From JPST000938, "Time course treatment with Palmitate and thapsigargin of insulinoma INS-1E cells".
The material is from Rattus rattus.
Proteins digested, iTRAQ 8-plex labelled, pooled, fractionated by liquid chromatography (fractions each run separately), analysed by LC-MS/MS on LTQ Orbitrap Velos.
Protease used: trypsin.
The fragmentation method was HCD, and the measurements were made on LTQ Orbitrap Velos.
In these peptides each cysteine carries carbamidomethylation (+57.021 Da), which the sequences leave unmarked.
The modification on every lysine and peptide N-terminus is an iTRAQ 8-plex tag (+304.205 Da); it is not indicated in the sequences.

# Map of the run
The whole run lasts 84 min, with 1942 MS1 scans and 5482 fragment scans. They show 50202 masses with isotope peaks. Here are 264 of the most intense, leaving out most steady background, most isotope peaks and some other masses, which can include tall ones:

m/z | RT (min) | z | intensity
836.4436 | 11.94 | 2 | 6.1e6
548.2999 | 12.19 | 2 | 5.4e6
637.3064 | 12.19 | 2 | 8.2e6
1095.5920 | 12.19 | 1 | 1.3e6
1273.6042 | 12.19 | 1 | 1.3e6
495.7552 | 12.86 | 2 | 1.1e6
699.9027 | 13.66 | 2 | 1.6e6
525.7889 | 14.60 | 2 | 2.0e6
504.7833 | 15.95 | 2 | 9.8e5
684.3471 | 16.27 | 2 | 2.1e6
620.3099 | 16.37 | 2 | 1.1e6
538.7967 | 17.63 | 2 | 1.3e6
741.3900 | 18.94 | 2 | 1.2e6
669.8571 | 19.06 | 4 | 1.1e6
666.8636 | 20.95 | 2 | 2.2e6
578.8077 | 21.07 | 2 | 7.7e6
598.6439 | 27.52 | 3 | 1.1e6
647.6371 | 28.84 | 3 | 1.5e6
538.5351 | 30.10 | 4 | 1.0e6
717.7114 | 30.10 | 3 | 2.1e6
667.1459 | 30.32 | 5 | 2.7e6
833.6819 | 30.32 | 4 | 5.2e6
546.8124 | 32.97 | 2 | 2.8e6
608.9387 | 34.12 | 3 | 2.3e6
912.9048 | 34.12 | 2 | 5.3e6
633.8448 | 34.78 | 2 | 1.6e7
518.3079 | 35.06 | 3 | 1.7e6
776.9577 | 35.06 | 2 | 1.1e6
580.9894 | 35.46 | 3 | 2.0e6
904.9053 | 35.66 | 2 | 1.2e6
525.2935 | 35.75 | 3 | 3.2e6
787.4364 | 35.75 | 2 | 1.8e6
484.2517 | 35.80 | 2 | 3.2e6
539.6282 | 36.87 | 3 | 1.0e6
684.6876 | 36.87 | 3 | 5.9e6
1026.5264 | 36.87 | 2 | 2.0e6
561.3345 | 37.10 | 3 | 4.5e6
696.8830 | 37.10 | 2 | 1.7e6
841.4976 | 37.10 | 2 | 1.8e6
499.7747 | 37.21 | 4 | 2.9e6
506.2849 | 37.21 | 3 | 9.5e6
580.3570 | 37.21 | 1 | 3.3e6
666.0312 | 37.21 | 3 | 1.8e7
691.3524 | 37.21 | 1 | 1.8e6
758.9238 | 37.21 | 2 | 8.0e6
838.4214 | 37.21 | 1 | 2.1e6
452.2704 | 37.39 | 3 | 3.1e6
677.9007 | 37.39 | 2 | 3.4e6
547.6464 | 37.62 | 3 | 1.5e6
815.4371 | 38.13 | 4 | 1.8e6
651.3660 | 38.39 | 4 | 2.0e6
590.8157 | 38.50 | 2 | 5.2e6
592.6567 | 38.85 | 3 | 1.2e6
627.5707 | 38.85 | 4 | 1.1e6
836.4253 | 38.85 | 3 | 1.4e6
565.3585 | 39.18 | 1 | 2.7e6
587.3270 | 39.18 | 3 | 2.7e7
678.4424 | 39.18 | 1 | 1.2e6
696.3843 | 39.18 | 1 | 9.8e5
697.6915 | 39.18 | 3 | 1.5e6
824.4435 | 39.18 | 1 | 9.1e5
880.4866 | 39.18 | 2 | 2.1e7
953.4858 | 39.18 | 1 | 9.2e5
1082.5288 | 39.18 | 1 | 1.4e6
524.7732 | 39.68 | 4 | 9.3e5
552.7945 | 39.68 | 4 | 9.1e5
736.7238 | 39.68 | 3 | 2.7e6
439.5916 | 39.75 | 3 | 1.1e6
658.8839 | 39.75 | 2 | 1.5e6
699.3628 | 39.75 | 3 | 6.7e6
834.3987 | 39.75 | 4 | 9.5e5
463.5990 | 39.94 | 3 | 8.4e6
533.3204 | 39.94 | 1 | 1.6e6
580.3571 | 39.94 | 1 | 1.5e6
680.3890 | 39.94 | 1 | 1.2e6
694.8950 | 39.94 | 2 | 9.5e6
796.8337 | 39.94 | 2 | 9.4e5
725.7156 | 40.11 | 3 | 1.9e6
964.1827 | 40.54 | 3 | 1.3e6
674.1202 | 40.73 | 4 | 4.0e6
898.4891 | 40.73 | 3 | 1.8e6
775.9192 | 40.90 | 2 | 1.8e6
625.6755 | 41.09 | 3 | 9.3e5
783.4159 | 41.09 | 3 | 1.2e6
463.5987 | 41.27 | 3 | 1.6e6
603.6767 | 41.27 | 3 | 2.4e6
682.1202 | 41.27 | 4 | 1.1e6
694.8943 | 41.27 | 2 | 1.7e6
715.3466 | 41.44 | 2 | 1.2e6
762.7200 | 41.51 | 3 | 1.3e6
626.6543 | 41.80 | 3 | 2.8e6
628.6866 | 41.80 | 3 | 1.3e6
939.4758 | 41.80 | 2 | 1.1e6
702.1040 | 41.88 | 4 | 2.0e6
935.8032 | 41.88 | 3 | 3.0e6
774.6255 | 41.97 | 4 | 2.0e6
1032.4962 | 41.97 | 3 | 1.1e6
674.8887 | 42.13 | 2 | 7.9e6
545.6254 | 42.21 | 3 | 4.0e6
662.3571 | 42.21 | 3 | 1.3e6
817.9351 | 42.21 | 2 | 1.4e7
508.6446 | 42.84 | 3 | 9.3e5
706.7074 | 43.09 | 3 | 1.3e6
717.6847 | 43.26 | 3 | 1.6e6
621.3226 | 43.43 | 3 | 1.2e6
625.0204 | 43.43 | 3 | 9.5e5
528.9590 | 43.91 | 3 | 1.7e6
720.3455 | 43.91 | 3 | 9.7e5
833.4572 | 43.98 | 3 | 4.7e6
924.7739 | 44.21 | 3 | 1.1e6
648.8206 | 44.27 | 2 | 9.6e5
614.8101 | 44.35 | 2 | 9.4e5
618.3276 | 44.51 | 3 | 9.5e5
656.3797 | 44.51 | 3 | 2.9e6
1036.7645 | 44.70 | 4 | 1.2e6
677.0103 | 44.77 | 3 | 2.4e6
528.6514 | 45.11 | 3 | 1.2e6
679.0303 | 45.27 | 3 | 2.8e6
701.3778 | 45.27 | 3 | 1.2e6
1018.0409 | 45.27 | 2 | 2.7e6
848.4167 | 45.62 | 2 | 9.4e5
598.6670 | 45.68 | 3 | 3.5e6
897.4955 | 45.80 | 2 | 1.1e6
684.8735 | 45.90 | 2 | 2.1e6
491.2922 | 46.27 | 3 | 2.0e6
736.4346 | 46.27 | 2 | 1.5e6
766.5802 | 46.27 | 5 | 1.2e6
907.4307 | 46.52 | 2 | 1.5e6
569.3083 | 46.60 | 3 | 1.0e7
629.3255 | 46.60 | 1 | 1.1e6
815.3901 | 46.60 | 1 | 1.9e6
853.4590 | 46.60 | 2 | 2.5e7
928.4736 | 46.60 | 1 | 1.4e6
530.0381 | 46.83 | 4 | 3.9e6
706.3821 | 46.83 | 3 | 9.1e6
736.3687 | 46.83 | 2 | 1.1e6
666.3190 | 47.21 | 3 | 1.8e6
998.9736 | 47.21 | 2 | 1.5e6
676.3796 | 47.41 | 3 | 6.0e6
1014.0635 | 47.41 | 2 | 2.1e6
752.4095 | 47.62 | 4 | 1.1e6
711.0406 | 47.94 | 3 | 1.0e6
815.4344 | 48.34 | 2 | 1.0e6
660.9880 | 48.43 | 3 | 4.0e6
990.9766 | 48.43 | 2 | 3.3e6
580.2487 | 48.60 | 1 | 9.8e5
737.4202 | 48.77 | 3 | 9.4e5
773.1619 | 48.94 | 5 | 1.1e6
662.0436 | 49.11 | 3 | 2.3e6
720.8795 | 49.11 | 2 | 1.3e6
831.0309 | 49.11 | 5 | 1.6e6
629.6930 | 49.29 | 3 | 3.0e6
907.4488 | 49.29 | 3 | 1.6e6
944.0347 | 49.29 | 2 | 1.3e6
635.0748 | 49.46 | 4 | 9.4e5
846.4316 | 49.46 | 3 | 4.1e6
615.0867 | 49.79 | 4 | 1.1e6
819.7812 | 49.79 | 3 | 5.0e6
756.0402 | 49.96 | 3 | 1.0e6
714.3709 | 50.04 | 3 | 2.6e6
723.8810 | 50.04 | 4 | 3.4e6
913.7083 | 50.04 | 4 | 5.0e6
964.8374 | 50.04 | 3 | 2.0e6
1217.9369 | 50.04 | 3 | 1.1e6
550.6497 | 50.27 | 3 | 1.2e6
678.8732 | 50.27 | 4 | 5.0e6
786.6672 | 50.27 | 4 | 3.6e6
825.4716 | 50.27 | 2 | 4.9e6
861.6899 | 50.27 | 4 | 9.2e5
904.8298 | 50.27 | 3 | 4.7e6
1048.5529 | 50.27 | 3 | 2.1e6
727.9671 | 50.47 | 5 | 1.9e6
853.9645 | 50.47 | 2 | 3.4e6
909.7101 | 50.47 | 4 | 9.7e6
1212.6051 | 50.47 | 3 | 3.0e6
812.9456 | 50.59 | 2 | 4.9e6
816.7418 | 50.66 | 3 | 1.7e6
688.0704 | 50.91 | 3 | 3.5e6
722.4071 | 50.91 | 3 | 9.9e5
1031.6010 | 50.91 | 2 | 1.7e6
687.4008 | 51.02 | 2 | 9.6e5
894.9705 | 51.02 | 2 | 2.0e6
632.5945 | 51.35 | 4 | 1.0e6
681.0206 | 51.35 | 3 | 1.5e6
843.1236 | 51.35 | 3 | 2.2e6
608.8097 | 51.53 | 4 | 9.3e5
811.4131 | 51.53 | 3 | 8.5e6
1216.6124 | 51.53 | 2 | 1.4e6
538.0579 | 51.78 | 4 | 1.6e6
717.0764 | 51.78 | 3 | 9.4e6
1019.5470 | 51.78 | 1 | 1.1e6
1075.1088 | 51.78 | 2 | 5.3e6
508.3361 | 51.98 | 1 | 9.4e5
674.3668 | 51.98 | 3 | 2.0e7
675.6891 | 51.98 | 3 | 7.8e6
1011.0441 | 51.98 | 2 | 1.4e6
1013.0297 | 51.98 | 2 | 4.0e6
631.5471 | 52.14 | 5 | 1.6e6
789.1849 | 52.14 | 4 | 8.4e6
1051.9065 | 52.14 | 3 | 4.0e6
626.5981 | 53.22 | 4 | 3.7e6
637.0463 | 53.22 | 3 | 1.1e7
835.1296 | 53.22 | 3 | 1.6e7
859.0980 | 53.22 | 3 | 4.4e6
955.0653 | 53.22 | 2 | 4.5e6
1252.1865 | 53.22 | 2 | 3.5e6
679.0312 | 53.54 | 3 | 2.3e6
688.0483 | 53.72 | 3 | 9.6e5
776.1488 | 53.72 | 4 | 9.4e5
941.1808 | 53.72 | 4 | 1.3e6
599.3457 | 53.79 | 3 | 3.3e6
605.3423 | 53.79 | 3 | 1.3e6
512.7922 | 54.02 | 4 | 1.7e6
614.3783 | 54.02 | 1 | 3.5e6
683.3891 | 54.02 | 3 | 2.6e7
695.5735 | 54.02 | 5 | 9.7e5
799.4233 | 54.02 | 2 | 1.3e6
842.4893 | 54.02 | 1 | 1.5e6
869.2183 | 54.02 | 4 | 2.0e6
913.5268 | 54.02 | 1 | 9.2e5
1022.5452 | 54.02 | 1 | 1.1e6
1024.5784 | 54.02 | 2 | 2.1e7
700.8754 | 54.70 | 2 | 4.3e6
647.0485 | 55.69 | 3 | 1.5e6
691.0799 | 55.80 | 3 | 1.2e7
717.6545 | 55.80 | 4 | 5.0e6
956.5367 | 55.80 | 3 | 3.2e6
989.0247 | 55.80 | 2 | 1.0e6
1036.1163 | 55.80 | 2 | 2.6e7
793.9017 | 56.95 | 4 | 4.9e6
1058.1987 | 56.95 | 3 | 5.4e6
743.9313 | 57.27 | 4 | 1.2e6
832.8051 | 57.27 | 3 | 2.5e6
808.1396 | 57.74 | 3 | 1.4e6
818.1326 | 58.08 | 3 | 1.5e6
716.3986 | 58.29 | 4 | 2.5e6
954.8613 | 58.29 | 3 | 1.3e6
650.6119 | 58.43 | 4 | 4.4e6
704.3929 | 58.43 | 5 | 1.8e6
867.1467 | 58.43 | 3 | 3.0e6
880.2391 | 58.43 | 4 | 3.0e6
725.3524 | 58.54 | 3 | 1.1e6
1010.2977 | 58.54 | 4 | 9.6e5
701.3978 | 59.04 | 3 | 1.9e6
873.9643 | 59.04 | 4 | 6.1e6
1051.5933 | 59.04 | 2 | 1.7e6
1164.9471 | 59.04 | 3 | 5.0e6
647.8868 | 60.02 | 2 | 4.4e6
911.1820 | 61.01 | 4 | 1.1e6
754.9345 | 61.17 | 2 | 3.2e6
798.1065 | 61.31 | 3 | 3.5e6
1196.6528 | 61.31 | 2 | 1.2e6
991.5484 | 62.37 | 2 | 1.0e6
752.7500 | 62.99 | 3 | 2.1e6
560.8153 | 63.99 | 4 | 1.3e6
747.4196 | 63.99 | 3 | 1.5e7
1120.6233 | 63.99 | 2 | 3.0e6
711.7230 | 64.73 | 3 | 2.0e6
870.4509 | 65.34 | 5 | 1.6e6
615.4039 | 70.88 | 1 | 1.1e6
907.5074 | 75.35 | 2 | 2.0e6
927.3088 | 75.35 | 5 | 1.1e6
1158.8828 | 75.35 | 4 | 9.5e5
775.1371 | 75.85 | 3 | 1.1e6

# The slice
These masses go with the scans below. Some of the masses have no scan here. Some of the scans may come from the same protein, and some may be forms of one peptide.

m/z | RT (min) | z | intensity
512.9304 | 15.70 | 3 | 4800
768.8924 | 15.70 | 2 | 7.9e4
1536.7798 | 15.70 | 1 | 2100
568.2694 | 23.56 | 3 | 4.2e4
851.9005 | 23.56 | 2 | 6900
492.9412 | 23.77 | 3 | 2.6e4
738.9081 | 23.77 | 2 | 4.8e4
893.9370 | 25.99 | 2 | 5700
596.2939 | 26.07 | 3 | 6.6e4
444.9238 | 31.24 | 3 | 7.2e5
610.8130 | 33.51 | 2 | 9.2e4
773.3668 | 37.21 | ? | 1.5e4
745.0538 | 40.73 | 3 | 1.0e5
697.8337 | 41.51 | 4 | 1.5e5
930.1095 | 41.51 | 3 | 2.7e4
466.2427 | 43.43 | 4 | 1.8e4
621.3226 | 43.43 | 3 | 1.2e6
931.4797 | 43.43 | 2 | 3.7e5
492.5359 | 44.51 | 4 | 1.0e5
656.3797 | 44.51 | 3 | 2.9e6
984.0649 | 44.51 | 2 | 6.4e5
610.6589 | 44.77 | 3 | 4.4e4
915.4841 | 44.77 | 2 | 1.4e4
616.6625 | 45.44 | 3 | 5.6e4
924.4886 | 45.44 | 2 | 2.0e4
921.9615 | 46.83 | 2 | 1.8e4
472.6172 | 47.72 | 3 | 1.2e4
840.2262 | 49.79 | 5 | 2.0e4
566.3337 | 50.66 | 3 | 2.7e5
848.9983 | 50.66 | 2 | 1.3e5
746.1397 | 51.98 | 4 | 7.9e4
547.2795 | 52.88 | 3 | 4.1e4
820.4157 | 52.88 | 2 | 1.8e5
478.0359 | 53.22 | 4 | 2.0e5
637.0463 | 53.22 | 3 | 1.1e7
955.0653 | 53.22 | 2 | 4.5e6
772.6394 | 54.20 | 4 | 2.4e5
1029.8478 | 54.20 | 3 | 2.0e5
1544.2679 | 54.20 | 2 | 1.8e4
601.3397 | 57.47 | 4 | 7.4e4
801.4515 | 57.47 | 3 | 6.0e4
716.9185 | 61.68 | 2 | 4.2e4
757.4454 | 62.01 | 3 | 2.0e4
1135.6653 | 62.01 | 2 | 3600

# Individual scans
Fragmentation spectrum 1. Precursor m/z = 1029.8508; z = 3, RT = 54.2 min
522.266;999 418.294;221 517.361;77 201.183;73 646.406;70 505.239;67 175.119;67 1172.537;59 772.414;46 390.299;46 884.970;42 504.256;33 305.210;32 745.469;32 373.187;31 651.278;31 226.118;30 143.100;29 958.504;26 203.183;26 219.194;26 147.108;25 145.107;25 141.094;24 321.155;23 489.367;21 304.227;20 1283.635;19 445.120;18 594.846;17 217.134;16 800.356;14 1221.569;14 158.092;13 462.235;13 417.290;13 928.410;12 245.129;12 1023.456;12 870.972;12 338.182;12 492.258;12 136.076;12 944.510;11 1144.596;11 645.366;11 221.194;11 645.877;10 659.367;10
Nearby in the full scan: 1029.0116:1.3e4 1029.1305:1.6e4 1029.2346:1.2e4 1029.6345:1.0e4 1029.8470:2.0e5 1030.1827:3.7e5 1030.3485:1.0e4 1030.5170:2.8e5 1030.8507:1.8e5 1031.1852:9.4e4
Peak annotations: 136.076 is Imm-Y | 158.092 is y1-NH3 | 175.119 is y1 | 217.134 is int(FP-CO) | 226.118 is int(PQ) | 245.129 is int(FP) | 305.210 is cleaved tag | 321.155 is y2-NH3 | 338.182 is y2 | 373.187 is int(PQF) | 390.299 is a1 | 418.294 is b1 | 489.367 is a2 | 504.256 is y4-H2O | 505.239 is y4-NH3 | 517.361 is b2 | 522.266 is y4 | 594.846 is b8^2+ | 646.406 is b3 | 651.278 is int(PFQYD) | 659.367 is b9^2+ | 745.469 is b4 | 772.414 is b11^2+ | 800.356 is y6 | 884.970 is b13^2+ | 928.410 is y7 | 958.504 is b14^2+ | 1144.596 is b17^2+ | 1172.537 is y9 | 1221.569 is y20^2+ | 1283.635 is b19^2+
Proposed sequence: LVEVGTEREPEPQFPFQYDPSYR, probability 99%
Source protein: G-protein coupled receptor-associated sorting protein 1 (Gprasp1, Q920R4, Rattus norvegicus)

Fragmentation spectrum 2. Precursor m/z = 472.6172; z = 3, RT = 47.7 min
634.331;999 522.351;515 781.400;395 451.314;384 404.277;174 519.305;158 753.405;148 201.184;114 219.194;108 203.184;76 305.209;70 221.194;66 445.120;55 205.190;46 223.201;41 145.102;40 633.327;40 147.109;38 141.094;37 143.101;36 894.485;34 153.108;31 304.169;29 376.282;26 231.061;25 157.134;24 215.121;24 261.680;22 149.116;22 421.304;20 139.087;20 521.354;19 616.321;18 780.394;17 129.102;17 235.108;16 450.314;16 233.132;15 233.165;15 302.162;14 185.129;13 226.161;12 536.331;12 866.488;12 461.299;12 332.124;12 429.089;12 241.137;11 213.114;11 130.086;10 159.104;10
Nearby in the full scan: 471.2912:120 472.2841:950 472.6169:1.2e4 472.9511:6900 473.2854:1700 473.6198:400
Peak annotations: 157.134 is int(LA-CO) | 185.129 is int(LA) | 226.161 is y1^2+ | 231.061 is int(DD) | 261.680 is y2^2+ | 305.209 is cleaved tag | 376.282 is a1 | 404.277 is b1 | 451.314 is y1 | 519.305 is b2 | 522.351 is y2 | 616.321 is b3-H2O | 634.331 is b3 | 753.405 is a4 | 781.400 is b4 | 866.488 is a5 | 894.485 is b5
Proposed sequence: VDDFLAK, probability 99%
Source protein: 6-phosphogluconate dehydrogenase, decarboxylating (Pgd, P85968, Rattus norvegicus)

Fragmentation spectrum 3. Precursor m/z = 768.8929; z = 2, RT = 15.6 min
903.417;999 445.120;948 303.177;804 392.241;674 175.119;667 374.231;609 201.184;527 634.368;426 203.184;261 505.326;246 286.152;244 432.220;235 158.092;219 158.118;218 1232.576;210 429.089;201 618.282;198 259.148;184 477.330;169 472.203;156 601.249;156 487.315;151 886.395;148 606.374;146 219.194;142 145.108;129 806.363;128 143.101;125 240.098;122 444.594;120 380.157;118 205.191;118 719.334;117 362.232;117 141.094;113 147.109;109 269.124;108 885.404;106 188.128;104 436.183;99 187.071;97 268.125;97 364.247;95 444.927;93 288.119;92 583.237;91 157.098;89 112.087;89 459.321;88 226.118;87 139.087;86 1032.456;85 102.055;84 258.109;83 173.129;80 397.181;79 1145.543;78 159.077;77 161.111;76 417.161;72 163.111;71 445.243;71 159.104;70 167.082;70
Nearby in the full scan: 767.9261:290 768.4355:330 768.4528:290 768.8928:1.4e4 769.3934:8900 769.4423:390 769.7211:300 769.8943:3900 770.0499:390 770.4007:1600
Peak annotations: 102.055 is Imm-E | 112.087 is Imm-R-NH3 | 158.092 is y1-NH3 | 159.077 is int(TG) | 175.119 is y1 | 187.071 is int(GE) | 240.098 is int(EQ-H2O) | 258.109 is int(EQ) | 286.152 is y2-NH3 | 288.119 is int(TGE) | 303.177 is y2 | 364.247 is a1 | 392.241 is b1 | 417.161 is int(TGEE) | 432.220 is y3 | 472.203 is int(PSTGE) | 477.330 is a2 | 487.315 is b2-H2O | 505.326 is b2 | 601.249 is y5-NH3 | 606.374 is a3 | 618.282 is y5 | 634.368 is b3 | 719.334 is y6 | 806.363 is y7 | 885.404 is y8-H2O | 886.395 is y8-NH3 | 903.417 is y8 | 1032.456 is y9 | 1145.543 is y10
Proposed sequence: SLEPSTGEEQR, probability 99%
Source protein: tRNA methyltransferase 10 homolog C (Trmt10c, Q5U2R4, Rattus norvegicus)

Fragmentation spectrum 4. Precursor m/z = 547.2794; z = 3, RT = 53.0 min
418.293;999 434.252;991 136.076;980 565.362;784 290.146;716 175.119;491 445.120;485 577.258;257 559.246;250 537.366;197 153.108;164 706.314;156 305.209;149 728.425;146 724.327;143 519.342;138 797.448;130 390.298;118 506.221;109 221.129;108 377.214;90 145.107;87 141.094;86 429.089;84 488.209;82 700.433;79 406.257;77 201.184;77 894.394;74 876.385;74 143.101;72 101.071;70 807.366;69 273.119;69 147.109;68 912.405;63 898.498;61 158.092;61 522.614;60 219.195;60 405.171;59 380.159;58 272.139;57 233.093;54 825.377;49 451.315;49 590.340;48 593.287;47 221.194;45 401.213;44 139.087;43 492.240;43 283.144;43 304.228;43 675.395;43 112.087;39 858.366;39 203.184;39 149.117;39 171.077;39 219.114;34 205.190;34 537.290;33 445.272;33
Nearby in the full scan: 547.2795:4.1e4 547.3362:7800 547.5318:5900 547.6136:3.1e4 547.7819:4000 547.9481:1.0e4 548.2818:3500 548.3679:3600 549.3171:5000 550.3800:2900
Peak annotations: 112.087 is Imm-R-NH3 | 136.076 is Imm-Y | 158.092 is y1-NH3 | 175.119 is y1 | 219.114 is int(FA) | 272.139 is y2-H2O | 273.119 is y2-NH3 | 290.146 is y2 | 305.209 is cleaved tag | 390.298 is a1 | 405.171 is y3 | 418.293 is b1 | 488.209 is y4-H2O | 506.221 is y4 | 537.366 is a2 | 559.246 is y5-H2O | 565.362 is b2 | 577.258 is y5 | 700.433 is a3 | 706.314 is y6-H2O | 724.327 is y6 | 728.425 is b3 | 797.448 is b4-H2O | 807.366 is y7-H2O | 825.377 is y7 | 894.394 is y8-H2O | 898.498 is b5-H2O | 912.405 is y8
Proposed sequence: LFYSTFATDDR, probability 99%
Source protein: Enoyl-CoA hydratase, mitochondrial (Echs1, P14604, Rattus norvegicus)

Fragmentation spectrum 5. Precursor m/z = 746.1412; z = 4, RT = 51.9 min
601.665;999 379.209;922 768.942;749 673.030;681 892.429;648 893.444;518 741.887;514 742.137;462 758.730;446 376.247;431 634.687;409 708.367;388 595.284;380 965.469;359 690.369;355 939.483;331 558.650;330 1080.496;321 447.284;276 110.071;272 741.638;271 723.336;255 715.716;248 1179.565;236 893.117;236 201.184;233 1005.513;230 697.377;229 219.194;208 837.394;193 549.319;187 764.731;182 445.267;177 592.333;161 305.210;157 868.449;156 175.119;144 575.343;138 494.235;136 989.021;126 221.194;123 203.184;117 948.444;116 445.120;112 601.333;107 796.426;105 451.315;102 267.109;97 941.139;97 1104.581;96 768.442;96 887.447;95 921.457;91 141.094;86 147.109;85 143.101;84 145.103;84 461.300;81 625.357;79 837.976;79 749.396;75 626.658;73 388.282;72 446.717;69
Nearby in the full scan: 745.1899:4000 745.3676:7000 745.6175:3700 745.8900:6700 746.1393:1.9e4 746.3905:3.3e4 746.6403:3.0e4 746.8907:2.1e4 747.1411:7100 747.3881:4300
Peak annotations: 110.071 is Imm-H | 175.119 is y1 | 267.109 is int(HE) | 305.210 is cleaved tag | 376.247 is b1 | 379.209 is y3 | 447.284 is b2 | 494.235 is y4 | 558.650 is b10^3+ | 575.343 is b3 | 595.284 is y5 | 601.665 is b11^3+ | 626.658 is y13^3+ | 634.687 is b12^3+ | 673.030 is b13^3+ | 690.369 is b4 | 697.377 is y15^3+ | 708.367 is y6 | 715.716 is b14^3+ | 723.336 is y12^2+ | 741.638 is precursor-H2O^4+ | 741.887 is precursor-NH3^4+ | 742.137 is precursor-NH3^4+ iso1 | 758.730 is b15^3+ | 764.731 is y17^3+ | 768.942 is b9^2+ | 796.426 is b16^3+ | 868.449 is b18^3+ | 887.447 is b19^3+ | 892.429 is b6 | 893.444 is b6 iso1 | 939.483 is y13^2+ | 948.444 is y8-NH3 | 965.469 is y8 | 989.021 is y14^2+ | 1005.513 is b7 | 1080.496 is y9 | 1104.581 is b8 | 1179.565 is y10
Proposed sequence: AAQDSDLVKHEVDQELTDGFR, probability 99%
Source protein: Torsin-1A-interacting protein 1 (Tor1aip1, Q5PQX1, Rattus norvegicus)

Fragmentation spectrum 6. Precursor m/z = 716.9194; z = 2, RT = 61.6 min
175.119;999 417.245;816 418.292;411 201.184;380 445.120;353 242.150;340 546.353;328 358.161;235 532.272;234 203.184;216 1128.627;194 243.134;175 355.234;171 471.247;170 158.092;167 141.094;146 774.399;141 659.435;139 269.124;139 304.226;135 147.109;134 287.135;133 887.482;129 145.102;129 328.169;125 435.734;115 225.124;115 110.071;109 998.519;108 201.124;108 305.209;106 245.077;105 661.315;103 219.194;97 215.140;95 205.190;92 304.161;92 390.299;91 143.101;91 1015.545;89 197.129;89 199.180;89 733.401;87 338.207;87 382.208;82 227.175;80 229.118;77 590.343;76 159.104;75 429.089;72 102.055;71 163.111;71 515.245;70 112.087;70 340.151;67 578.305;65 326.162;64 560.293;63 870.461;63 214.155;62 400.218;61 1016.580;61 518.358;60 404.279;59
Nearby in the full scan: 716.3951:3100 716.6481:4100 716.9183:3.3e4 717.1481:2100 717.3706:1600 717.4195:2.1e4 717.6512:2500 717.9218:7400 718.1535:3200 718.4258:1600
Peak annotations: 102.055 is Imm-E | 112.087 is Imm-R-NH3 | 158.092 is y1-NH3 | 175.119 is y1 | 199.180 is int(LL-CO) | 201.124 is int(DL-CO) | 214.155 is int(QL-CO) | 215.140 is int(LE-CO) | 225.124 is int(LE-H2O) | 227.175 is int(LL) | 229.118 is int(DL) | 242.150 is int(QL) | 243.134 is int(LE) | 245.077 is int(ED) | 287.135 is y2-NH3 | 304.161 is y2 | 305.209 is cleaved tag | 340.151 is int(LED-H2O) | 355.234 is int(QLL) | 358.161 is int(LED) | 390.299 is a1 | 400.218 is y3-NH3 | 417.245 is y3 | 418.292 is b1 | 435.734 is y7-NH3^2+ | 471.247 is int(LLED) | 515.245 is y4-NH3 | 518.358 is a2 | 532.272 is y4 | 546.353 is b2 | 659.435 is b3 | 661.315 is y5 | 774.399 is y6 | 870.461 is y7-NH3 | 887.482 is y7 | 998.519 is y8-NH3 | 1015.545 is y8
Proposed sequence: LQLLEDLER, probability 99%
Source protein: Laminin subunit beta-1 (Lamb1, A0A8I5ZQ25, Rattus norvegicus)

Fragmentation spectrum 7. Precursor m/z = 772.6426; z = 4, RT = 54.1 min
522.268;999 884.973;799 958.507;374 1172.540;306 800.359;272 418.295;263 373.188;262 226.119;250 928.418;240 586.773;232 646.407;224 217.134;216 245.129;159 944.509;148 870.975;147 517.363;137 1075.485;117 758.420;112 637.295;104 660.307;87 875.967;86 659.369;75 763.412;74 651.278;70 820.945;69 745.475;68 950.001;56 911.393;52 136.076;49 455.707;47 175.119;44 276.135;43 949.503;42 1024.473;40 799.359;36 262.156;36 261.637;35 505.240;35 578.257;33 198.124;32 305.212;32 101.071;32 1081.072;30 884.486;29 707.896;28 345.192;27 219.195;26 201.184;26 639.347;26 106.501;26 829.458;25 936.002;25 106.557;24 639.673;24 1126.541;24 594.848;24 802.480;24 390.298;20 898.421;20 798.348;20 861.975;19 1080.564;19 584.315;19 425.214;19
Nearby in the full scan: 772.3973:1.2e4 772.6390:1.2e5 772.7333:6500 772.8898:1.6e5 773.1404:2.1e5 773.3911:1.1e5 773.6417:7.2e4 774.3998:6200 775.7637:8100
The same neutral mass as scan 1, in a different charge state and at about the same time. The peaks in common include scan 1's b9^2+, b13^2+, b14^2+, y1, y4, y6, y7 and y9.
Peak annotations: 101.071 is Imm-Q | 136.076 is Imm-Y | 175.119 is y1 | 198.124 is int(PQ-CO) | 217.134 is int(FP-CO) | 226.119 is int(PQ) | 245.129 is int(FP) | 261.637 is y4^2+ | 276.135 is int(QF) | 305.212 is cleaved tag | 373.188 is int(PQF) | 390.298 is a1 | 418.295 is b1 | 425.214 is y3 | 455.707 is y7-H2O^2+ | 505.240 is y4-NH3 | 517.363 is b2 | 522.268 is y4 | 578.257 is y9-NH3^2+ | 586.773 is y9^2+ | 594.848 is b8^2+ | 637.295 is y5 | 646.407 is b3 | 651.278 is int(PFQYD) | 659.369 is b9^2+ | 660.307 is y10^2+ | 707.896 is b10^2+ | 745.475 is b4 | 763.412 is b11-H2O^2+ | 800.359 is y6 | 820.945 is b12^2+ | 875.967 is b13-H2O^2+ | 884.973 is b13^2+ | 911.393 is y7-NH3 | 928.418 is y7 | 949.503 is b14-H2O^2+ | 950.001 is b14-NH3^2+ | 958.507 is b14^2+ | 1075.485 is y8 | 1080.564 is b16^2+ | 1081.072 is b16^2+ iso1 | 1172.540 is y9
Proposed sequence: LVEVGTEREPEPQFPFQYDPSYR, probability 99%
Source protein: G-protein coupled receptor-associated sorting protein 1 (Gprasp1, Q920R4, Rattus norvegicus)

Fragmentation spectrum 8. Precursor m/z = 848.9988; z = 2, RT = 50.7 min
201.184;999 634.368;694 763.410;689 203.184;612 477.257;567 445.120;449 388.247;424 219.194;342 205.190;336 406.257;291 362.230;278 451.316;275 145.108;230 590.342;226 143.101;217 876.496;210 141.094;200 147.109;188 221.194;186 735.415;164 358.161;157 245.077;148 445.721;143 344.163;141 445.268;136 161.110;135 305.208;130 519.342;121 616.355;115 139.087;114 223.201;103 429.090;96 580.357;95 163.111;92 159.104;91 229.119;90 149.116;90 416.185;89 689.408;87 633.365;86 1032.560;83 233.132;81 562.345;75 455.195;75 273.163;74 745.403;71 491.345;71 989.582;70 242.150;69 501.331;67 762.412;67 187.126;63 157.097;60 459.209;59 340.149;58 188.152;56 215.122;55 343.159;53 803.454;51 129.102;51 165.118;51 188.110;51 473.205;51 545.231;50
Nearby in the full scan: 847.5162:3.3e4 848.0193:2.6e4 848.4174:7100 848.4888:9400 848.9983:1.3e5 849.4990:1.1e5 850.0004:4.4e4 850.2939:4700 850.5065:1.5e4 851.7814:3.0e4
Peak annotations: 305.208 is cleaved tag | 340.149 is int(LDE-H2O) | 358.161 is int(LDE) | 406.257 is b1 | 451.316 is y1 | 491.345 is a2 | 501.331 is b2-H2O | 519.342 is b2 | 562.345 is y2-H2O | 580.357 is y2 | 616.355 is b3-H2O | 634.368 is b3 | 735.415 is a4 | 745.403 is b4-H2O | 763.410 is b4 | 876.496 is b5 | 989.582 is b6
Proposed sequence: TLDEILQEK, probability 99%
Source protein: Cyclin-dependent kinase 11B (Cdk11b, D4A3G2, Rattus norvegicus)

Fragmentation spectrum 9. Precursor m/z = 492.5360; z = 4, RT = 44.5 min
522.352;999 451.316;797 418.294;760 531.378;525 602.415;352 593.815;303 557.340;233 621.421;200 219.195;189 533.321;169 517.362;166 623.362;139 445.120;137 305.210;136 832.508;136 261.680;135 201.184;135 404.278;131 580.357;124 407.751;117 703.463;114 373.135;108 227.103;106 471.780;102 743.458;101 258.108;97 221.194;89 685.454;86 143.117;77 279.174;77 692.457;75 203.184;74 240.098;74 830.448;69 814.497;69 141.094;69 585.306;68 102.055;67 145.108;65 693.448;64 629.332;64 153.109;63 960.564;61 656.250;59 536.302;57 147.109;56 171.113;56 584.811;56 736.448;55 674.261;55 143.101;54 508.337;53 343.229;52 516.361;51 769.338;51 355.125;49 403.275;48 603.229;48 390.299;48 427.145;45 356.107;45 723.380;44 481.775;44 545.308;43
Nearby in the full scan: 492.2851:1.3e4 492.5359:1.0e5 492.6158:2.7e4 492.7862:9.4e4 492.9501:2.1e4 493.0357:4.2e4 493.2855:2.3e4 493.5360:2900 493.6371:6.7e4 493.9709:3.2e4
Peak annotations: 102.055 is Imm-E | 143.117 is int(AV-CO) | 171.113 is int(AV) | 240.098 is int(EQ-H2O) | 258.108 is int(EQ) | 261.680 is y2^2+ | 305.210 is cleaved tag | 355.125 is int(QED-H2O) | 373.135 is int(QED) | 390.299 is a1 | 418.294 is b1 | 451.316 is y1 | 522.352 is y2 | 531.378 is b2 | 602.415 is b3 | 621.421 is y3 | 685.454 is b4-H2O | 692.457 is y4 | 703.463 is b4 | 814.497 is b5-H2O | 832.508 is b5 | 960.564 is b6
Proposed sequence: LLATEQEDAAVAK, probability 99%
Source protein: Ribosome-binding protein 1 (Rrbp1, F1M853, Rattus norvegicus)

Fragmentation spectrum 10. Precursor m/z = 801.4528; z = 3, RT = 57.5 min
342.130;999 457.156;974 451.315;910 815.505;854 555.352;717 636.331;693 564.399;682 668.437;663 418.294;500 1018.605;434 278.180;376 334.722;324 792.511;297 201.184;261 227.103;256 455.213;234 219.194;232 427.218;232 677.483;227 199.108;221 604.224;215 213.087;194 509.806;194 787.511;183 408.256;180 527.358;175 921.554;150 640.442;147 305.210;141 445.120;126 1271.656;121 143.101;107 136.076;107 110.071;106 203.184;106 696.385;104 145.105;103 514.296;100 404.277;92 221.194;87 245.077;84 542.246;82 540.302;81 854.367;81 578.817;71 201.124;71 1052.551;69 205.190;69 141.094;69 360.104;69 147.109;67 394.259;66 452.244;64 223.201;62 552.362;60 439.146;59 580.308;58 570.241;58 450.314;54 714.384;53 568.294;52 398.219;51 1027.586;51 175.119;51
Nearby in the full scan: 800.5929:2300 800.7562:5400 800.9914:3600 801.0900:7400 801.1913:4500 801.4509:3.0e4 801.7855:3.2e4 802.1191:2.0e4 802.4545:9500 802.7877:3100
Peak annotations: 110.071 is Imm-H | 199.108 is int(PE-CO) | 213.087 is int(PD) | 227.103 is int(PE) | 245.077 is int(DE) | 278.180 is b2^2+ | 305.210 is cleaved tag | 334.722 is b3^2+ | 342.130 is int(PDE) | 360.104 is int(DED) | 398.219 is int(HLF) | 408.256 is b4^2+ | 418.294 is b1 | 451.315 is y1 | 455.213 is int(EDIP) | 457.156 is int(PDED) | 509.806 is y6^2+ | 514.296 is b6^2+ | 527.358 is a2 | 555.352 is b2 | 564.399 is y2 | 568.294 is int(PEDIL) | 570.241 is int(PDEDI) | 578.817 is b7^2+ | 636.331 is b8^2+ | 640.442 is a3 | 668.437 is b3 | 677.483 is y3 | 787.511 is a4 | 792.511 is y4 | 815.505 is b4 | 921.554 is y5 | 1018.605 is y6 | 1027.586 is b6 | 1271.656 is b8
Proposed sequence: LHLFPDEDIPEDILK, probability 99%
Source protein: Large ribosomal subunit protein uL13m (Mrpl13, F7FDQ1, Rattus norvegicus)

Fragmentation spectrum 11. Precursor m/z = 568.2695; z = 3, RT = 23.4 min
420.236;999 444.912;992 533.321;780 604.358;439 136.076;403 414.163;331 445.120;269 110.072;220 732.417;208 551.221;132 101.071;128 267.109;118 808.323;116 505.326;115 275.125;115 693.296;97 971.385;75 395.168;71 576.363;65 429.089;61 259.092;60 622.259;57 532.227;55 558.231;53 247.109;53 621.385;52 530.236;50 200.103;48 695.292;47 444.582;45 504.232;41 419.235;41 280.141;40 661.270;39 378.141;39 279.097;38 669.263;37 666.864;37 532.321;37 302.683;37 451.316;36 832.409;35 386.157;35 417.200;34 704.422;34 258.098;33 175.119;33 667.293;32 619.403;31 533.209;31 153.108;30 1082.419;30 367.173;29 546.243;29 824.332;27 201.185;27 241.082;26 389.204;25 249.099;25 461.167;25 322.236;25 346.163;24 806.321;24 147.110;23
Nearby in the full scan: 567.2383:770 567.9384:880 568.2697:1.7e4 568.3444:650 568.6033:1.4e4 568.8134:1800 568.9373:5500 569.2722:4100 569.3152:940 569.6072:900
Peak annotations: 101.071 is Imm-Q | 110.072 is Imm-H | 136.076 is Imm-Y | 200.103 is int(AQ) | 259.092 is y2-H2O | 267.109 is y4-H2O^2+ | 275.125 is int(HH) | 279.097 is int(YD) | 280.141 is int(AAH) | 346.163 is int(AHH) | 395.168 is int(DAAH) | 414.163 is y3 | 417.200 is int(AAHH) | 420.236 is b1 | 505.326 is a2 | 533.209 is y4-H2O | 533.321 is b2 | 551.221 is y4 | 576.363 is a3 | 604.358 is b3 | 622.259 is y5 | 693.296 is y6 | 704.422 is a4 | 732.417 is b4 | 808.323 is y7 | 971.385 is y8 | 1082.419 is y9-NH3
Proposed sequence: DLAQYDAAHHEE, probability 99%
Source protein: Nucleobindin-1 (Nucb1, Q63083, Rattus norvegicus)

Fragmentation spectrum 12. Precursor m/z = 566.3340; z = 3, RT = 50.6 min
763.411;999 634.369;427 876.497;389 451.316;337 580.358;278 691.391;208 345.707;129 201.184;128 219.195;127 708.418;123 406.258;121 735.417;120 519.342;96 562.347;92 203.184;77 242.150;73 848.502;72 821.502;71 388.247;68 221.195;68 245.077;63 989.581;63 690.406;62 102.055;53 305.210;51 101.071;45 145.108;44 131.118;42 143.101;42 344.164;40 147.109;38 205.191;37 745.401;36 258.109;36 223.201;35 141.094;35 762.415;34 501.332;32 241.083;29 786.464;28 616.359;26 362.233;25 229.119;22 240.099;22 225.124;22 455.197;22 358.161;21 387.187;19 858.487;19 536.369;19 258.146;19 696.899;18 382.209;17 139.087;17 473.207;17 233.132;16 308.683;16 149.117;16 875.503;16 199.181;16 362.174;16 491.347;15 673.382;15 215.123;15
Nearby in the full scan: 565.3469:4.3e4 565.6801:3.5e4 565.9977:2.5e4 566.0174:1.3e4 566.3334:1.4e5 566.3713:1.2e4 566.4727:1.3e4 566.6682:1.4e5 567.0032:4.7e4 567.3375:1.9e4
Same neutral mass as scan 8, at another charge and at about the same time. Recurring here: that scan's b1, b2, b3, b4, b5, b6, y1 and y2.
Peak annotations: 101.071 is Imm-Q | 102.055 is Imm-E | 229.119 is int(LD) | 240.099 is int(QE-H2O) | 242.150 is int(LQ) | 245.077 is int(DE) | 258.109 is int(QE) | 305.210 is cleaved tag | 345.707 is y3-H2O^2+ | 358.161 is int(LDE) | 406.258 is b1 | 451.316 is y1 | 491.347 is a2 | 501.332 is b2-H2O | 519.342 is b2 | 562.347 is y2-H2O | 580.358 is y2 | 616.359 is b3-H2O | 634.369 is b3 | 690.406 is y3-H2O | 691.391 is y3-NH3 | 708.418 is y3 | 735.417 is a4 | 745.401 is b4-H2O | 763.411 is b4 | 821.502 is y4 | 848.502 is a5 | 858.487 is b5-H2O | 876.497 is b5 | 989.581 is b6
Proposed sequence: TLDEILQEK, probability 99%
Source protein: Cyclin-dependent kinase 11B (Cdk11b, D4A3G2, Rattus norvegicus)

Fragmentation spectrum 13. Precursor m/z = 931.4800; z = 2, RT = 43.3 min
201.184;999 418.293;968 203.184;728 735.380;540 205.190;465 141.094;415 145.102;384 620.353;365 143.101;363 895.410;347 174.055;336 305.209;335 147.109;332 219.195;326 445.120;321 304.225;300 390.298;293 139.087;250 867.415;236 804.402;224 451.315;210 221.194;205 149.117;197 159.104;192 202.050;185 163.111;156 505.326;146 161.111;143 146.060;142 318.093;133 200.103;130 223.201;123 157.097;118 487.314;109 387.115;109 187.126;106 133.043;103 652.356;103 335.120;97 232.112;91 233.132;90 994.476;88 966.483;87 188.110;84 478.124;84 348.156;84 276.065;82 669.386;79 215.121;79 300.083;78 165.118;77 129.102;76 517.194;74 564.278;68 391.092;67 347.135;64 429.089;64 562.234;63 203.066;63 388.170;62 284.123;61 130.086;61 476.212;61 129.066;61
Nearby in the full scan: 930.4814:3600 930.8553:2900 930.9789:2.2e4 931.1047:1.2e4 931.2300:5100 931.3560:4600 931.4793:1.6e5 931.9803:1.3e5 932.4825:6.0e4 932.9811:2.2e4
Peak annotations: 133.043 is Imm-C(cam) | 300.083 is int(SDD-H2O) | 305.209 is cleaved tag | 318.093 is int(SDD) | 390.298 is a1 | 391.092 is int(DDC) | 418.293 is b1 | 451.315 is y1 | 478.124 is int(SDDC) | 487.314 is b2-H2O | 505.326 is b2 | 620.353 is b3 | 652.356 is y2-NH3 | 669.386 is y2 | 735.380 is b4 | 867.415 is a5 | 895.410 is b5 | 966.483 is a6 | 994.476 is b6
Proposed sequence: ISDDCVAQW(diox)K, probability 90%
Source protein: Tyrosine--tRNA ligase, cytoplasmic (Yars1, Q4KM49, Rattus norvegicus)

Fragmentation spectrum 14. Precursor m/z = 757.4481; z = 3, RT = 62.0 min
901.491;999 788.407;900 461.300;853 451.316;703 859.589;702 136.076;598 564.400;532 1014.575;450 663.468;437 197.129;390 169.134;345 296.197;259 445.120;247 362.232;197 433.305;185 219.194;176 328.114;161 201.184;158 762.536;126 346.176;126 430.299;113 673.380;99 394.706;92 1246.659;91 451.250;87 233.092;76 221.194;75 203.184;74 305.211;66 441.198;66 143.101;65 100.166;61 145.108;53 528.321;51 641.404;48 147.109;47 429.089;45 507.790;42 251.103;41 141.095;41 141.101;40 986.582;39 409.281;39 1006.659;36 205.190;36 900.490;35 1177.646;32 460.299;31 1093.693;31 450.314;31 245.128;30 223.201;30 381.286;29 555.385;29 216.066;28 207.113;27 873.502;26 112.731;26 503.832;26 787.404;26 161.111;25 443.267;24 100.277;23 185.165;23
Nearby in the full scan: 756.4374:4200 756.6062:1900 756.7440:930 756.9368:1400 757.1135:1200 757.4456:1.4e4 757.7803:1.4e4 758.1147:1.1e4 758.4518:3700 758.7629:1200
Peak annotations: 136.076 is Imm-Y | 169.134 is int(VP-CO) | 197.129 is int(VP) | 233.092 is int(YS-H2O) | 245.128 is int(FP) | 251.103 is int(YS) | 296.197 is int(PVV) | 305.211 is cleaved tag | 328.114 is int(PDD) | 362.232 is b1 | 409.281 is int(PVVI) | 430.299 is y5^2+ | 433.305 is a2 | 441.198 is int(PDDL) | 443.267 is int(FPVV) | 451.316 is y1 | 461.300 is b2 | 503.832 is y6^2+ | 564.400 is y2 | 663.468 is y3 | 673.380 is b4 | 762.536 is y4 | 788.407 is b5 | 859.589 is y5 | 873.502 is a6 | 901.491 is b6 | 986.582 is a7 | 1006.659 is y6 | 1014.575 is b7 | 1093.693 is y7 | 1177.646 is b8 | 1246.659 is b9-H2O
Proposed sequence: GVPDDLLYSFPVVIK, probability 99%
Source protein: Malate dehydrogenase, cytoplasmic (Mdh1, O88989, Rattus norvegicus)

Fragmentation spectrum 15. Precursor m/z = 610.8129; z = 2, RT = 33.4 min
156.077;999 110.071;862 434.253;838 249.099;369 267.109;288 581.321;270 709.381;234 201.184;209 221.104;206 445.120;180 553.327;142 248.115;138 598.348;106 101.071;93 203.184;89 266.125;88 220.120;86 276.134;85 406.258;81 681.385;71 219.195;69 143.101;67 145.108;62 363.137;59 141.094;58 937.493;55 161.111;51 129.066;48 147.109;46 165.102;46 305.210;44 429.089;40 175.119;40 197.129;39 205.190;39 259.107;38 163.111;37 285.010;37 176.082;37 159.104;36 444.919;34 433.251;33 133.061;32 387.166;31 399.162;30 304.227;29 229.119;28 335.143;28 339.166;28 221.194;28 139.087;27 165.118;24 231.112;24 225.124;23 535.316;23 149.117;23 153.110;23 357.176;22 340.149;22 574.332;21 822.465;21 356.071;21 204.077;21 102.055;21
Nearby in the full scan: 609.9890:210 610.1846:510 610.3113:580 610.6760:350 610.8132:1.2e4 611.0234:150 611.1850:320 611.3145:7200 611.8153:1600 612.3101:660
Peak annotations: nothing assigned
Proposed sequence: unassigned

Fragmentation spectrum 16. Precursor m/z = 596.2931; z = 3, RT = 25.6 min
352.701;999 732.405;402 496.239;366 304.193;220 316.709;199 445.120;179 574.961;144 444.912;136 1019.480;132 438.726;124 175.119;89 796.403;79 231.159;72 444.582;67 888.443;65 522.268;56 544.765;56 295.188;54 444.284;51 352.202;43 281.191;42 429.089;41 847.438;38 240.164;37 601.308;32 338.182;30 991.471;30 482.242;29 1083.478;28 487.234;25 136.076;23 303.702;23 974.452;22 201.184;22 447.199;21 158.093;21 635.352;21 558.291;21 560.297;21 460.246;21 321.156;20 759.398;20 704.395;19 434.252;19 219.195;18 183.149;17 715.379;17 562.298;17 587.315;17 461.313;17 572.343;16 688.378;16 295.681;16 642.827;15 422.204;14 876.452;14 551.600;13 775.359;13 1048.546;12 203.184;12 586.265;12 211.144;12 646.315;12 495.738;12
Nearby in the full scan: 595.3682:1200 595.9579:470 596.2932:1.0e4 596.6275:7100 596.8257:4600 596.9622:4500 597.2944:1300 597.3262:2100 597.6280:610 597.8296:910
Peak annotations: 136.076 is Imm-Y | 158.093 is y1-NH3 | 175.119 is y1 | 183.149 is int(PL-CO) | 211.144 is int(PL) | 231.159 is b1^2+ | 295.188 is b2^2+ | 321.156 is y2-NH3 | 338.182 is y2 | 352.701 is b3^2+ | 422.204 is y3-NH3 | 438.726 is b5^2+ | 461.313 is b1 | 487.234 is b6-H2O^2+ | 496.239 is b6^2+ | 522.268 is y4-CH4SO | 544.765 is b7^2+ | 572.343 is b2-NH3 | 574.961 is precursor-CH4SO^3+ | 586.265 is y4 | 601.308 is b8^2+ | 635.352 is y5-CH4SO | 704.395 is b3 | 732.405 is y6-CH4SO | 796.403 is y6 | 847.438 is y7-CH4SO | 876.452 is b5 | 974.452 is b6-NH3 | 991.471 is b6 | 1019.480 is y9-CH4SO | 1083.478 is y9
Proposed sequence: RQN(deam)GDDPLM(ox)TYR, probability 99%
Source protein: Prelamin-A/C (Lmna, P48679, Rattus norvegicus)

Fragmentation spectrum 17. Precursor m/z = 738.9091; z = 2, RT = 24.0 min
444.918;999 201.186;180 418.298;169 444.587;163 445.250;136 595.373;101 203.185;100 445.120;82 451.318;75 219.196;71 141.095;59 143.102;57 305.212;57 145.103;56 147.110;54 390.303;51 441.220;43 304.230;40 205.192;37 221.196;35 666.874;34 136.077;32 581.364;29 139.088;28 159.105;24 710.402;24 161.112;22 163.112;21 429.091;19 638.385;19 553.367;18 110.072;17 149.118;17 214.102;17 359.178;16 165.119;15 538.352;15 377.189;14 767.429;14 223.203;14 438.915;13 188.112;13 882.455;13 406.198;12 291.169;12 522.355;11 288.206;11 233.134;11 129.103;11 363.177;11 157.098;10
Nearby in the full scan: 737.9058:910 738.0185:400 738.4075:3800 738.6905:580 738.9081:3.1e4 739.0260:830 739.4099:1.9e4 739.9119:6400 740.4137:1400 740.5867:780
Peak annotations: 136.077 is Imm-Y | 305.212 is cleaved tag | 390.303 is a1 | 418.298 is b1 | 451.318 is y1 | 538.352 is y2 | 553.367 is a2 | 581.364 is b2 | 595.373 is y3 | 638.385 is b3 | 710.402 is y4 | 767.429 is b4 | 882.455 is b5
Proposed sequence: IYGEN(deam)GSK, probability 99%
Source protein: LIM domain 7 (Lmo7, A0ABK0LP56, Rattus norvegicus)

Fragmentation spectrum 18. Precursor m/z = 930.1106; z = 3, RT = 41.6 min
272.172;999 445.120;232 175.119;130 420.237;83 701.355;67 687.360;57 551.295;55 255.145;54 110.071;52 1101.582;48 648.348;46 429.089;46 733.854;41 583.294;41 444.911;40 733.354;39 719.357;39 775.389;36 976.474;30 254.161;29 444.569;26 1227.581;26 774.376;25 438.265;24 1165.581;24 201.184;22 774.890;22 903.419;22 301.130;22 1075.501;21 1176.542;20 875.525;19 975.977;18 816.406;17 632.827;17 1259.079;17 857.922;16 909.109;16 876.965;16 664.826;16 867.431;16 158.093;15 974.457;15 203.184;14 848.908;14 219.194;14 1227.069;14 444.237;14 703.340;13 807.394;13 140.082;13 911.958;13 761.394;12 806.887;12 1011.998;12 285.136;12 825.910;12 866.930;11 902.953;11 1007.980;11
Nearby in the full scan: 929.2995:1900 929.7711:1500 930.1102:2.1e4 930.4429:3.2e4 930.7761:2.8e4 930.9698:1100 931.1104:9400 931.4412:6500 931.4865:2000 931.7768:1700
Peak annotations: 110.071 is Imm-H | 158.093 is y1-NH3 | 175.119 is y1 | 254.161 is y2-H2O | 255.145 is y2-NH3 | 272.172 is y2 | 285.136 is int(HF) | 301.130 is int(YH) | 420.237 is b1 | 583.294 is b7^2+ | 648.348 is b3 | 664.826 is b8^2+ | 703.340 is y6 | 733.354 is b9^2+ | 733.854 is b9^2+ iso1 | 774.376 is y7 | 806.887 is b10^2+ | 807.394 is b10^2+ iso1 | 848.908 is b11-NH3^2+ | 903.419 is y8 | 974.457 is y9 | 1007.980 is b14^2+ | 1075.501 is y10 | 1101.582 is b7-CH4SO | 1165.581 is b7 | 1176.542 is y11 | 1259.079 is b19^2+
Proposed sequence: DLDRVM(ox)DYHFTTAEASTQDPR, probability 99%
Source protein: Branched-chain alpha-ketoacid dehydrogenase kinase (Bckdk, Q00972, Rattus norvegicus)

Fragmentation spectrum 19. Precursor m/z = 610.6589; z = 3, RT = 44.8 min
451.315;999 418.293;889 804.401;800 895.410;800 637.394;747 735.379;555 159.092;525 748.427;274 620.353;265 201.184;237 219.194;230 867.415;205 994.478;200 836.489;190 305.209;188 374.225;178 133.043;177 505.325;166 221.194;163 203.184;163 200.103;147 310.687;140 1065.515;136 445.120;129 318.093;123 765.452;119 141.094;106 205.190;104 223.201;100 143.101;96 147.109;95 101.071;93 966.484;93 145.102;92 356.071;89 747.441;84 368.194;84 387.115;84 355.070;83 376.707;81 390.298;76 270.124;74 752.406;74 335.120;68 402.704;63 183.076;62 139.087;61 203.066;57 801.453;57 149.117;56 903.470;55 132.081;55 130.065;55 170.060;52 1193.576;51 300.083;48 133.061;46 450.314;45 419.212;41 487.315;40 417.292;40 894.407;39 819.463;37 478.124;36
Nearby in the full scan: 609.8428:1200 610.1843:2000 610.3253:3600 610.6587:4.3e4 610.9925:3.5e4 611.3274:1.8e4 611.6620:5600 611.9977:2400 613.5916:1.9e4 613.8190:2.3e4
Against scan 13, the neutral mass is about 31.99 Da lighter. Shared peaks include scan 13's b1, b2, b3, b4, b5, b6 and y1. Moved by the same mass: that scan's y2 to 637.394.
Peak annotations: 101.071 is Imm-Q | 133.043 is Imm-C(cam) | 159.092 is Imm-W | 200.103 is int(AQ) | 203.066 is int(SD) | 300.083 is int(SDD-H2O) | 305.209 is cleaved tag | 310.687 is y2-NH3^2+ | 318.093 is int(SDD) | 390.298 is a1 | 418.293 is b1 | 451.315 is y1 | 478.124 is int(SDDC) | 487.315 is b2-H2O | 505.325 is b2 | 620.353 is b3 | 637.394 is y2 | 735.379 is b4 | 747.441 is y3-H2O | 748.427 is y3-NH3 | 765.452 is y3 | 819.463 is y4-NH3 | 836.489 is y4 | 867.415 is a5 | 895.410 is b5 | 966.484 is a6 | 994.478 is b6 | 1065.515 is b7 | 1193.576 is b8
Proposed sequence: ISDDCVAQWK, probability 99%
Source protein: Tyrosine--tRNA ligase, cytoplasmic (Yars1, Q4KM49, Rattus norvegicus)

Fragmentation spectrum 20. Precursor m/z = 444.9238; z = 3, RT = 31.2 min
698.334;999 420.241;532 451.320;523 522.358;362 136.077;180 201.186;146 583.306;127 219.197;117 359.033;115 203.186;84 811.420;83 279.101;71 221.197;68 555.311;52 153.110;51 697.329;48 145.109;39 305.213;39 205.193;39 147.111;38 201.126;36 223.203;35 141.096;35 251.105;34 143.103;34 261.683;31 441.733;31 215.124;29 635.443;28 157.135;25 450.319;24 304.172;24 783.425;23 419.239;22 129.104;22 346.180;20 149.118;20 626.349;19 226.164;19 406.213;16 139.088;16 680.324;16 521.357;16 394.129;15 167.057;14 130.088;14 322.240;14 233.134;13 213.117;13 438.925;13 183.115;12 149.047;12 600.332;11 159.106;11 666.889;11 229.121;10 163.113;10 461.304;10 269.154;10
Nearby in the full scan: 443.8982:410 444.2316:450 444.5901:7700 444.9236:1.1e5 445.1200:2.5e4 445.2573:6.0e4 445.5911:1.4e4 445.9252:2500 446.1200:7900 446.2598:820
Peak annotations: nothing assigned
Proposed sequence: unassigned

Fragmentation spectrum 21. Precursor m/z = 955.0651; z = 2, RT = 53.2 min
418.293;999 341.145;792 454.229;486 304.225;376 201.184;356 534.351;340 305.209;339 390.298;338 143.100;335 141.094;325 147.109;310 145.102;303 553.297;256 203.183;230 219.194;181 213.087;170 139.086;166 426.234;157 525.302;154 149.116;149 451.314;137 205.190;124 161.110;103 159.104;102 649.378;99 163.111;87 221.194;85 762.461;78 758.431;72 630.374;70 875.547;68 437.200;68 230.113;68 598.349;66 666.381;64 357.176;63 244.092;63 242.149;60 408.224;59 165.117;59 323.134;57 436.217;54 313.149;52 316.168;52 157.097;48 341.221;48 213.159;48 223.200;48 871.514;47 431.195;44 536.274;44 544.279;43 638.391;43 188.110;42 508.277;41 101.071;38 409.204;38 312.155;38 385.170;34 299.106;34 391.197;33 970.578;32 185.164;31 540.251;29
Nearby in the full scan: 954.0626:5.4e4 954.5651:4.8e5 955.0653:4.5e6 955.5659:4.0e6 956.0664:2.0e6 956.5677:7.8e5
Peak annotations: 101.071 is Imm-Q | 305.209 is cleaved tag | 390.298 is a1 | 418.293 is b1 | 451.314 is y1 | 534.351 is y2-CH4SO | 598.349 is y2 | 630.374 is b3 | 649.378 is y3-CH4SO | 758.431 is b4 | 762.461 is y4-CH4SO | 871.514 is b5 | 875.547 is y5-CH4SO | 970.578 is b6
Proposed sequence: IPDQLVILDM(ox)K, probability 99%
Source protein: Transmembrane emp24 domain-containing protein 10 (Tmed10, Q63584, Rattus norvegicus)

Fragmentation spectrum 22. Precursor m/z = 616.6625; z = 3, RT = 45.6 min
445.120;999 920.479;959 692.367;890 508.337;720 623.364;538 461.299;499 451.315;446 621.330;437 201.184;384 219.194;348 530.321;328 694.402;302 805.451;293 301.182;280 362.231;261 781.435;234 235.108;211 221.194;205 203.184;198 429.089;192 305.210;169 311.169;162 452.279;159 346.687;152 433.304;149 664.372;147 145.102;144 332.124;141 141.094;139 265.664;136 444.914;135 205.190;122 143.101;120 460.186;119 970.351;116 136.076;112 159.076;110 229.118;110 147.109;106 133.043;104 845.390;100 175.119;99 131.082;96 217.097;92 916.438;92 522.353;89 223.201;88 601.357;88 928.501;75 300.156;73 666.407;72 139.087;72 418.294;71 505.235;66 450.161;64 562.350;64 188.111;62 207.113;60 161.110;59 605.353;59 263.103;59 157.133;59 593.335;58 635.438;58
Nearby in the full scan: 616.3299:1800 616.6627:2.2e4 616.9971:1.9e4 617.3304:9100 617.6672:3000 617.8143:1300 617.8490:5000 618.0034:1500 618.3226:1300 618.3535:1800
Peak annotations: 131.082 is int(SA-CO) | 133.043 is Imm-C(cam) | 159.076 is int(SA) | 207.113 is int(FS-CO) | 217.097 is int(FS-H2O) | 229.118 is int(LD) | 235.108 is int(FS) | 263.103 is int(DF) | 300.156 is int(ALD) | 305.210 is cleaved tag | 362.231 is b1 | 433.304 is a2 | 451.315 is y1 | 460.186 is int(CALD) | 461.299 is b2 | 508.337 is y2 | 593.335 is a3 | 605.353 is y3-H2O | 621.330 is b3 | 623.364 is y3 | 664.372 is a4 | 692.367 is b4 | 694.402 is y4 | 781.435 is y5 | 805.451 is b5 | 920.479 is b6 | 928.501 is y6
Proposed sequence: GVCALDFSADGK, probability 99%
Source protein: EMAP like 6 (Eml6, A0ABK0LRF1, Rattus norvegicus)

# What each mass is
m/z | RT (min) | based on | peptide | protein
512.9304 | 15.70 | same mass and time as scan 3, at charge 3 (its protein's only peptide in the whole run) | SLEPSTGEEQR | Trmt10c (rests on one peptide)
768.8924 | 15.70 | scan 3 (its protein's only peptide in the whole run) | SLEPSTGEEQR | Trmt10c (rests on one peptide)
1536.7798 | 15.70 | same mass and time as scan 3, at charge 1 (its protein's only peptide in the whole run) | SLEPSTGEEQR | Trmt10c (rests on one peptide)
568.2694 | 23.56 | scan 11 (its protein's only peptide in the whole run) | DLAQYDAAHHEE | Nucb1 (rests on one peptide)
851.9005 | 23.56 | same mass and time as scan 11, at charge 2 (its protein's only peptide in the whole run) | DLAQYDAAHHEE | Nucb1 (rests on one peptide)
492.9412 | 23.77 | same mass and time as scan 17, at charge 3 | IYGEN(deam)GSK | Lmo7
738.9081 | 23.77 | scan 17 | IYGEN(deam)GSK | Lmo7
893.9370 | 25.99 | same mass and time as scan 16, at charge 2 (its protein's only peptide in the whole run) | RQN(deam)GDDPLM(ox)TYR | Lmna (rests on one peptide)
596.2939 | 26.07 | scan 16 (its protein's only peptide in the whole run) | RQN(deam)GDDPLM(ox)TYR | Lmna (rests on one peptide)
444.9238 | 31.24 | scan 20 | no label | -
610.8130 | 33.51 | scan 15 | no label | -
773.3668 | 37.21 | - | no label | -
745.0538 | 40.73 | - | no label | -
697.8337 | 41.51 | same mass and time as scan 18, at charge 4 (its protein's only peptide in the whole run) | DLDRVM(ox)DYHFTTAEASTQDPR | Bckdk (rests on one peptide)
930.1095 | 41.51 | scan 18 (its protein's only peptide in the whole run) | DLDRVM(ox)DYHFTTAEASTQDPR | Bckdk (rests on one peptide)
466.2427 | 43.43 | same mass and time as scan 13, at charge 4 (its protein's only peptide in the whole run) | ISDDCVAQW(diox)K | Yars1 (rests on one peptide)
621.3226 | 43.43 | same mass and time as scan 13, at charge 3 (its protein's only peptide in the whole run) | ISDDCVAQW(diox)K | Yars1 (rests on one peptide)
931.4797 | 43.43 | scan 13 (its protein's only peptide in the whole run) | ISDDCVAQW(diox)K | Yars1 (rests on one peptide)
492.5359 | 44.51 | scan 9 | LLATEQEDAAVAK | Rrbp1
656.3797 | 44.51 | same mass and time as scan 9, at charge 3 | LLATEQEDAAVAK | Rrbp1
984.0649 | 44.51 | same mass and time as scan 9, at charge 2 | LLATEQEDAAVAK | Rrbp1
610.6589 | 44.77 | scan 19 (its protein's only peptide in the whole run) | ISDDCVAQWK | Yars1 (rests on one peptide)
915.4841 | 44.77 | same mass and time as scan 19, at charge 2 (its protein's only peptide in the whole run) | ISDDCVAQWK | Yars1 (rests on one peptide)
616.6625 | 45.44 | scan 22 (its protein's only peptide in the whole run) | GVCALDFSADGK | Eml6 (rests on one peptide)
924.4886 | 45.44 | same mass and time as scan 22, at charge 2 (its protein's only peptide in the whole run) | GVCALDFSADGK | Eml6 (rests on one peptide)
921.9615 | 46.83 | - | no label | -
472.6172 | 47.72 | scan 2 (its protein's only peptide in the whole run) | VDDFLAK | Pgd (rests on one peptide)
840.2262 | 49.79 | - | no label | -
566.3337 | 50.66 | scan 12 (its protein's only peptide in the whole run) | TLDEILQEK | Cdk11b (rests on one peptide)
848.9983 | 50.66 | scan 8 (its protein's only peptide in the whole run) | TLDEILQEK | Cdk11b (rests on one peptide)
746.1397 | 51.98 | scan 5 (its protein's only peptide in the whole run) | AAQDSDLVKHEVDQELTDGFR | Tor1aip1 (rests on one peptide)
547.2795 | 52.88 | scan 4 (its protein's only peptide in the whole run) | LFYSTFATDDR | Echs1 (rests on one peptide)
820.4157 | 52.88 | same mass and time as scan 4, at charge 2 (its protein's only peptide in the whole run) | LFYSTFATDDR | Echs1 (rests on one peptide)
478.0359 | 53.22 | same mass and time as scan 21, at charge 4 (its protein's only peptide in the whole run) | IPDQLVILDM(ox)K | Tmed10 (rests on one peptide)
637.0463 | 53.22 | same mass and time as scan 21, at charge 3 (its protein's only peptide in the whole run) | IPDQLVILDM(ox)K | Tmed10 (rests on one peptide)
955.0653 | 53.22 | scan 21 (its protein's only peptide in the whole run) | IPDQLVILDM(ox)K | Tmed10 (rests on one peptide)
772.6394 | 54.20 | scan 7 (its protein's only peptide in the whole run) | LVEVGTEREPEPQFPFQYDPSYR | Gprasp1 (rests on one peptide)
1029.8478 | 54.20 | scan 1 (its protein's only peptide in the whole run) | LVEVGTEREPEPQFPFQYDPSYR | Gprasp1 (rests on one peptide)
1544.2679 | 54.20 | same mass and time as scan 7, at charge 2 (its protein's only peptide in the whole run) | LVEVGTEREPEPQFPFQYDPSYR | Gprasp1 (rests on one peptide)
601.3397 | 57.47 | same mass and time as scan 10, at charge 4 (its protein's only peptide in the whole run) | LHLFPDEDIPEDILK | Mrpl13 (rests on one peptide)
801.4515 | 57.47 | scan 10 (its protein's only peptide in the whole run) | LHLFPDEDIPEDILK | Mrpl13 (rests on one peptide)
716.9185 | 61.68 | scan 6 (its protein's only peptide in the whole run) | LQLLEDLER | Lamb1 (rests on one peptide)
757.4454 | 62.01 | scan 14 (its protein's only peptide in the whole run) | GVPDDLLYSFPVVIK | Mdh1 (rests on one peptide)
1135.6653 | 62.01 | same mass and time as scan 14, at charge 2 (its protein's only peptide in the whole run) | GVPDDLLYSFPVVIK | Mdh1 (rests on one peptide)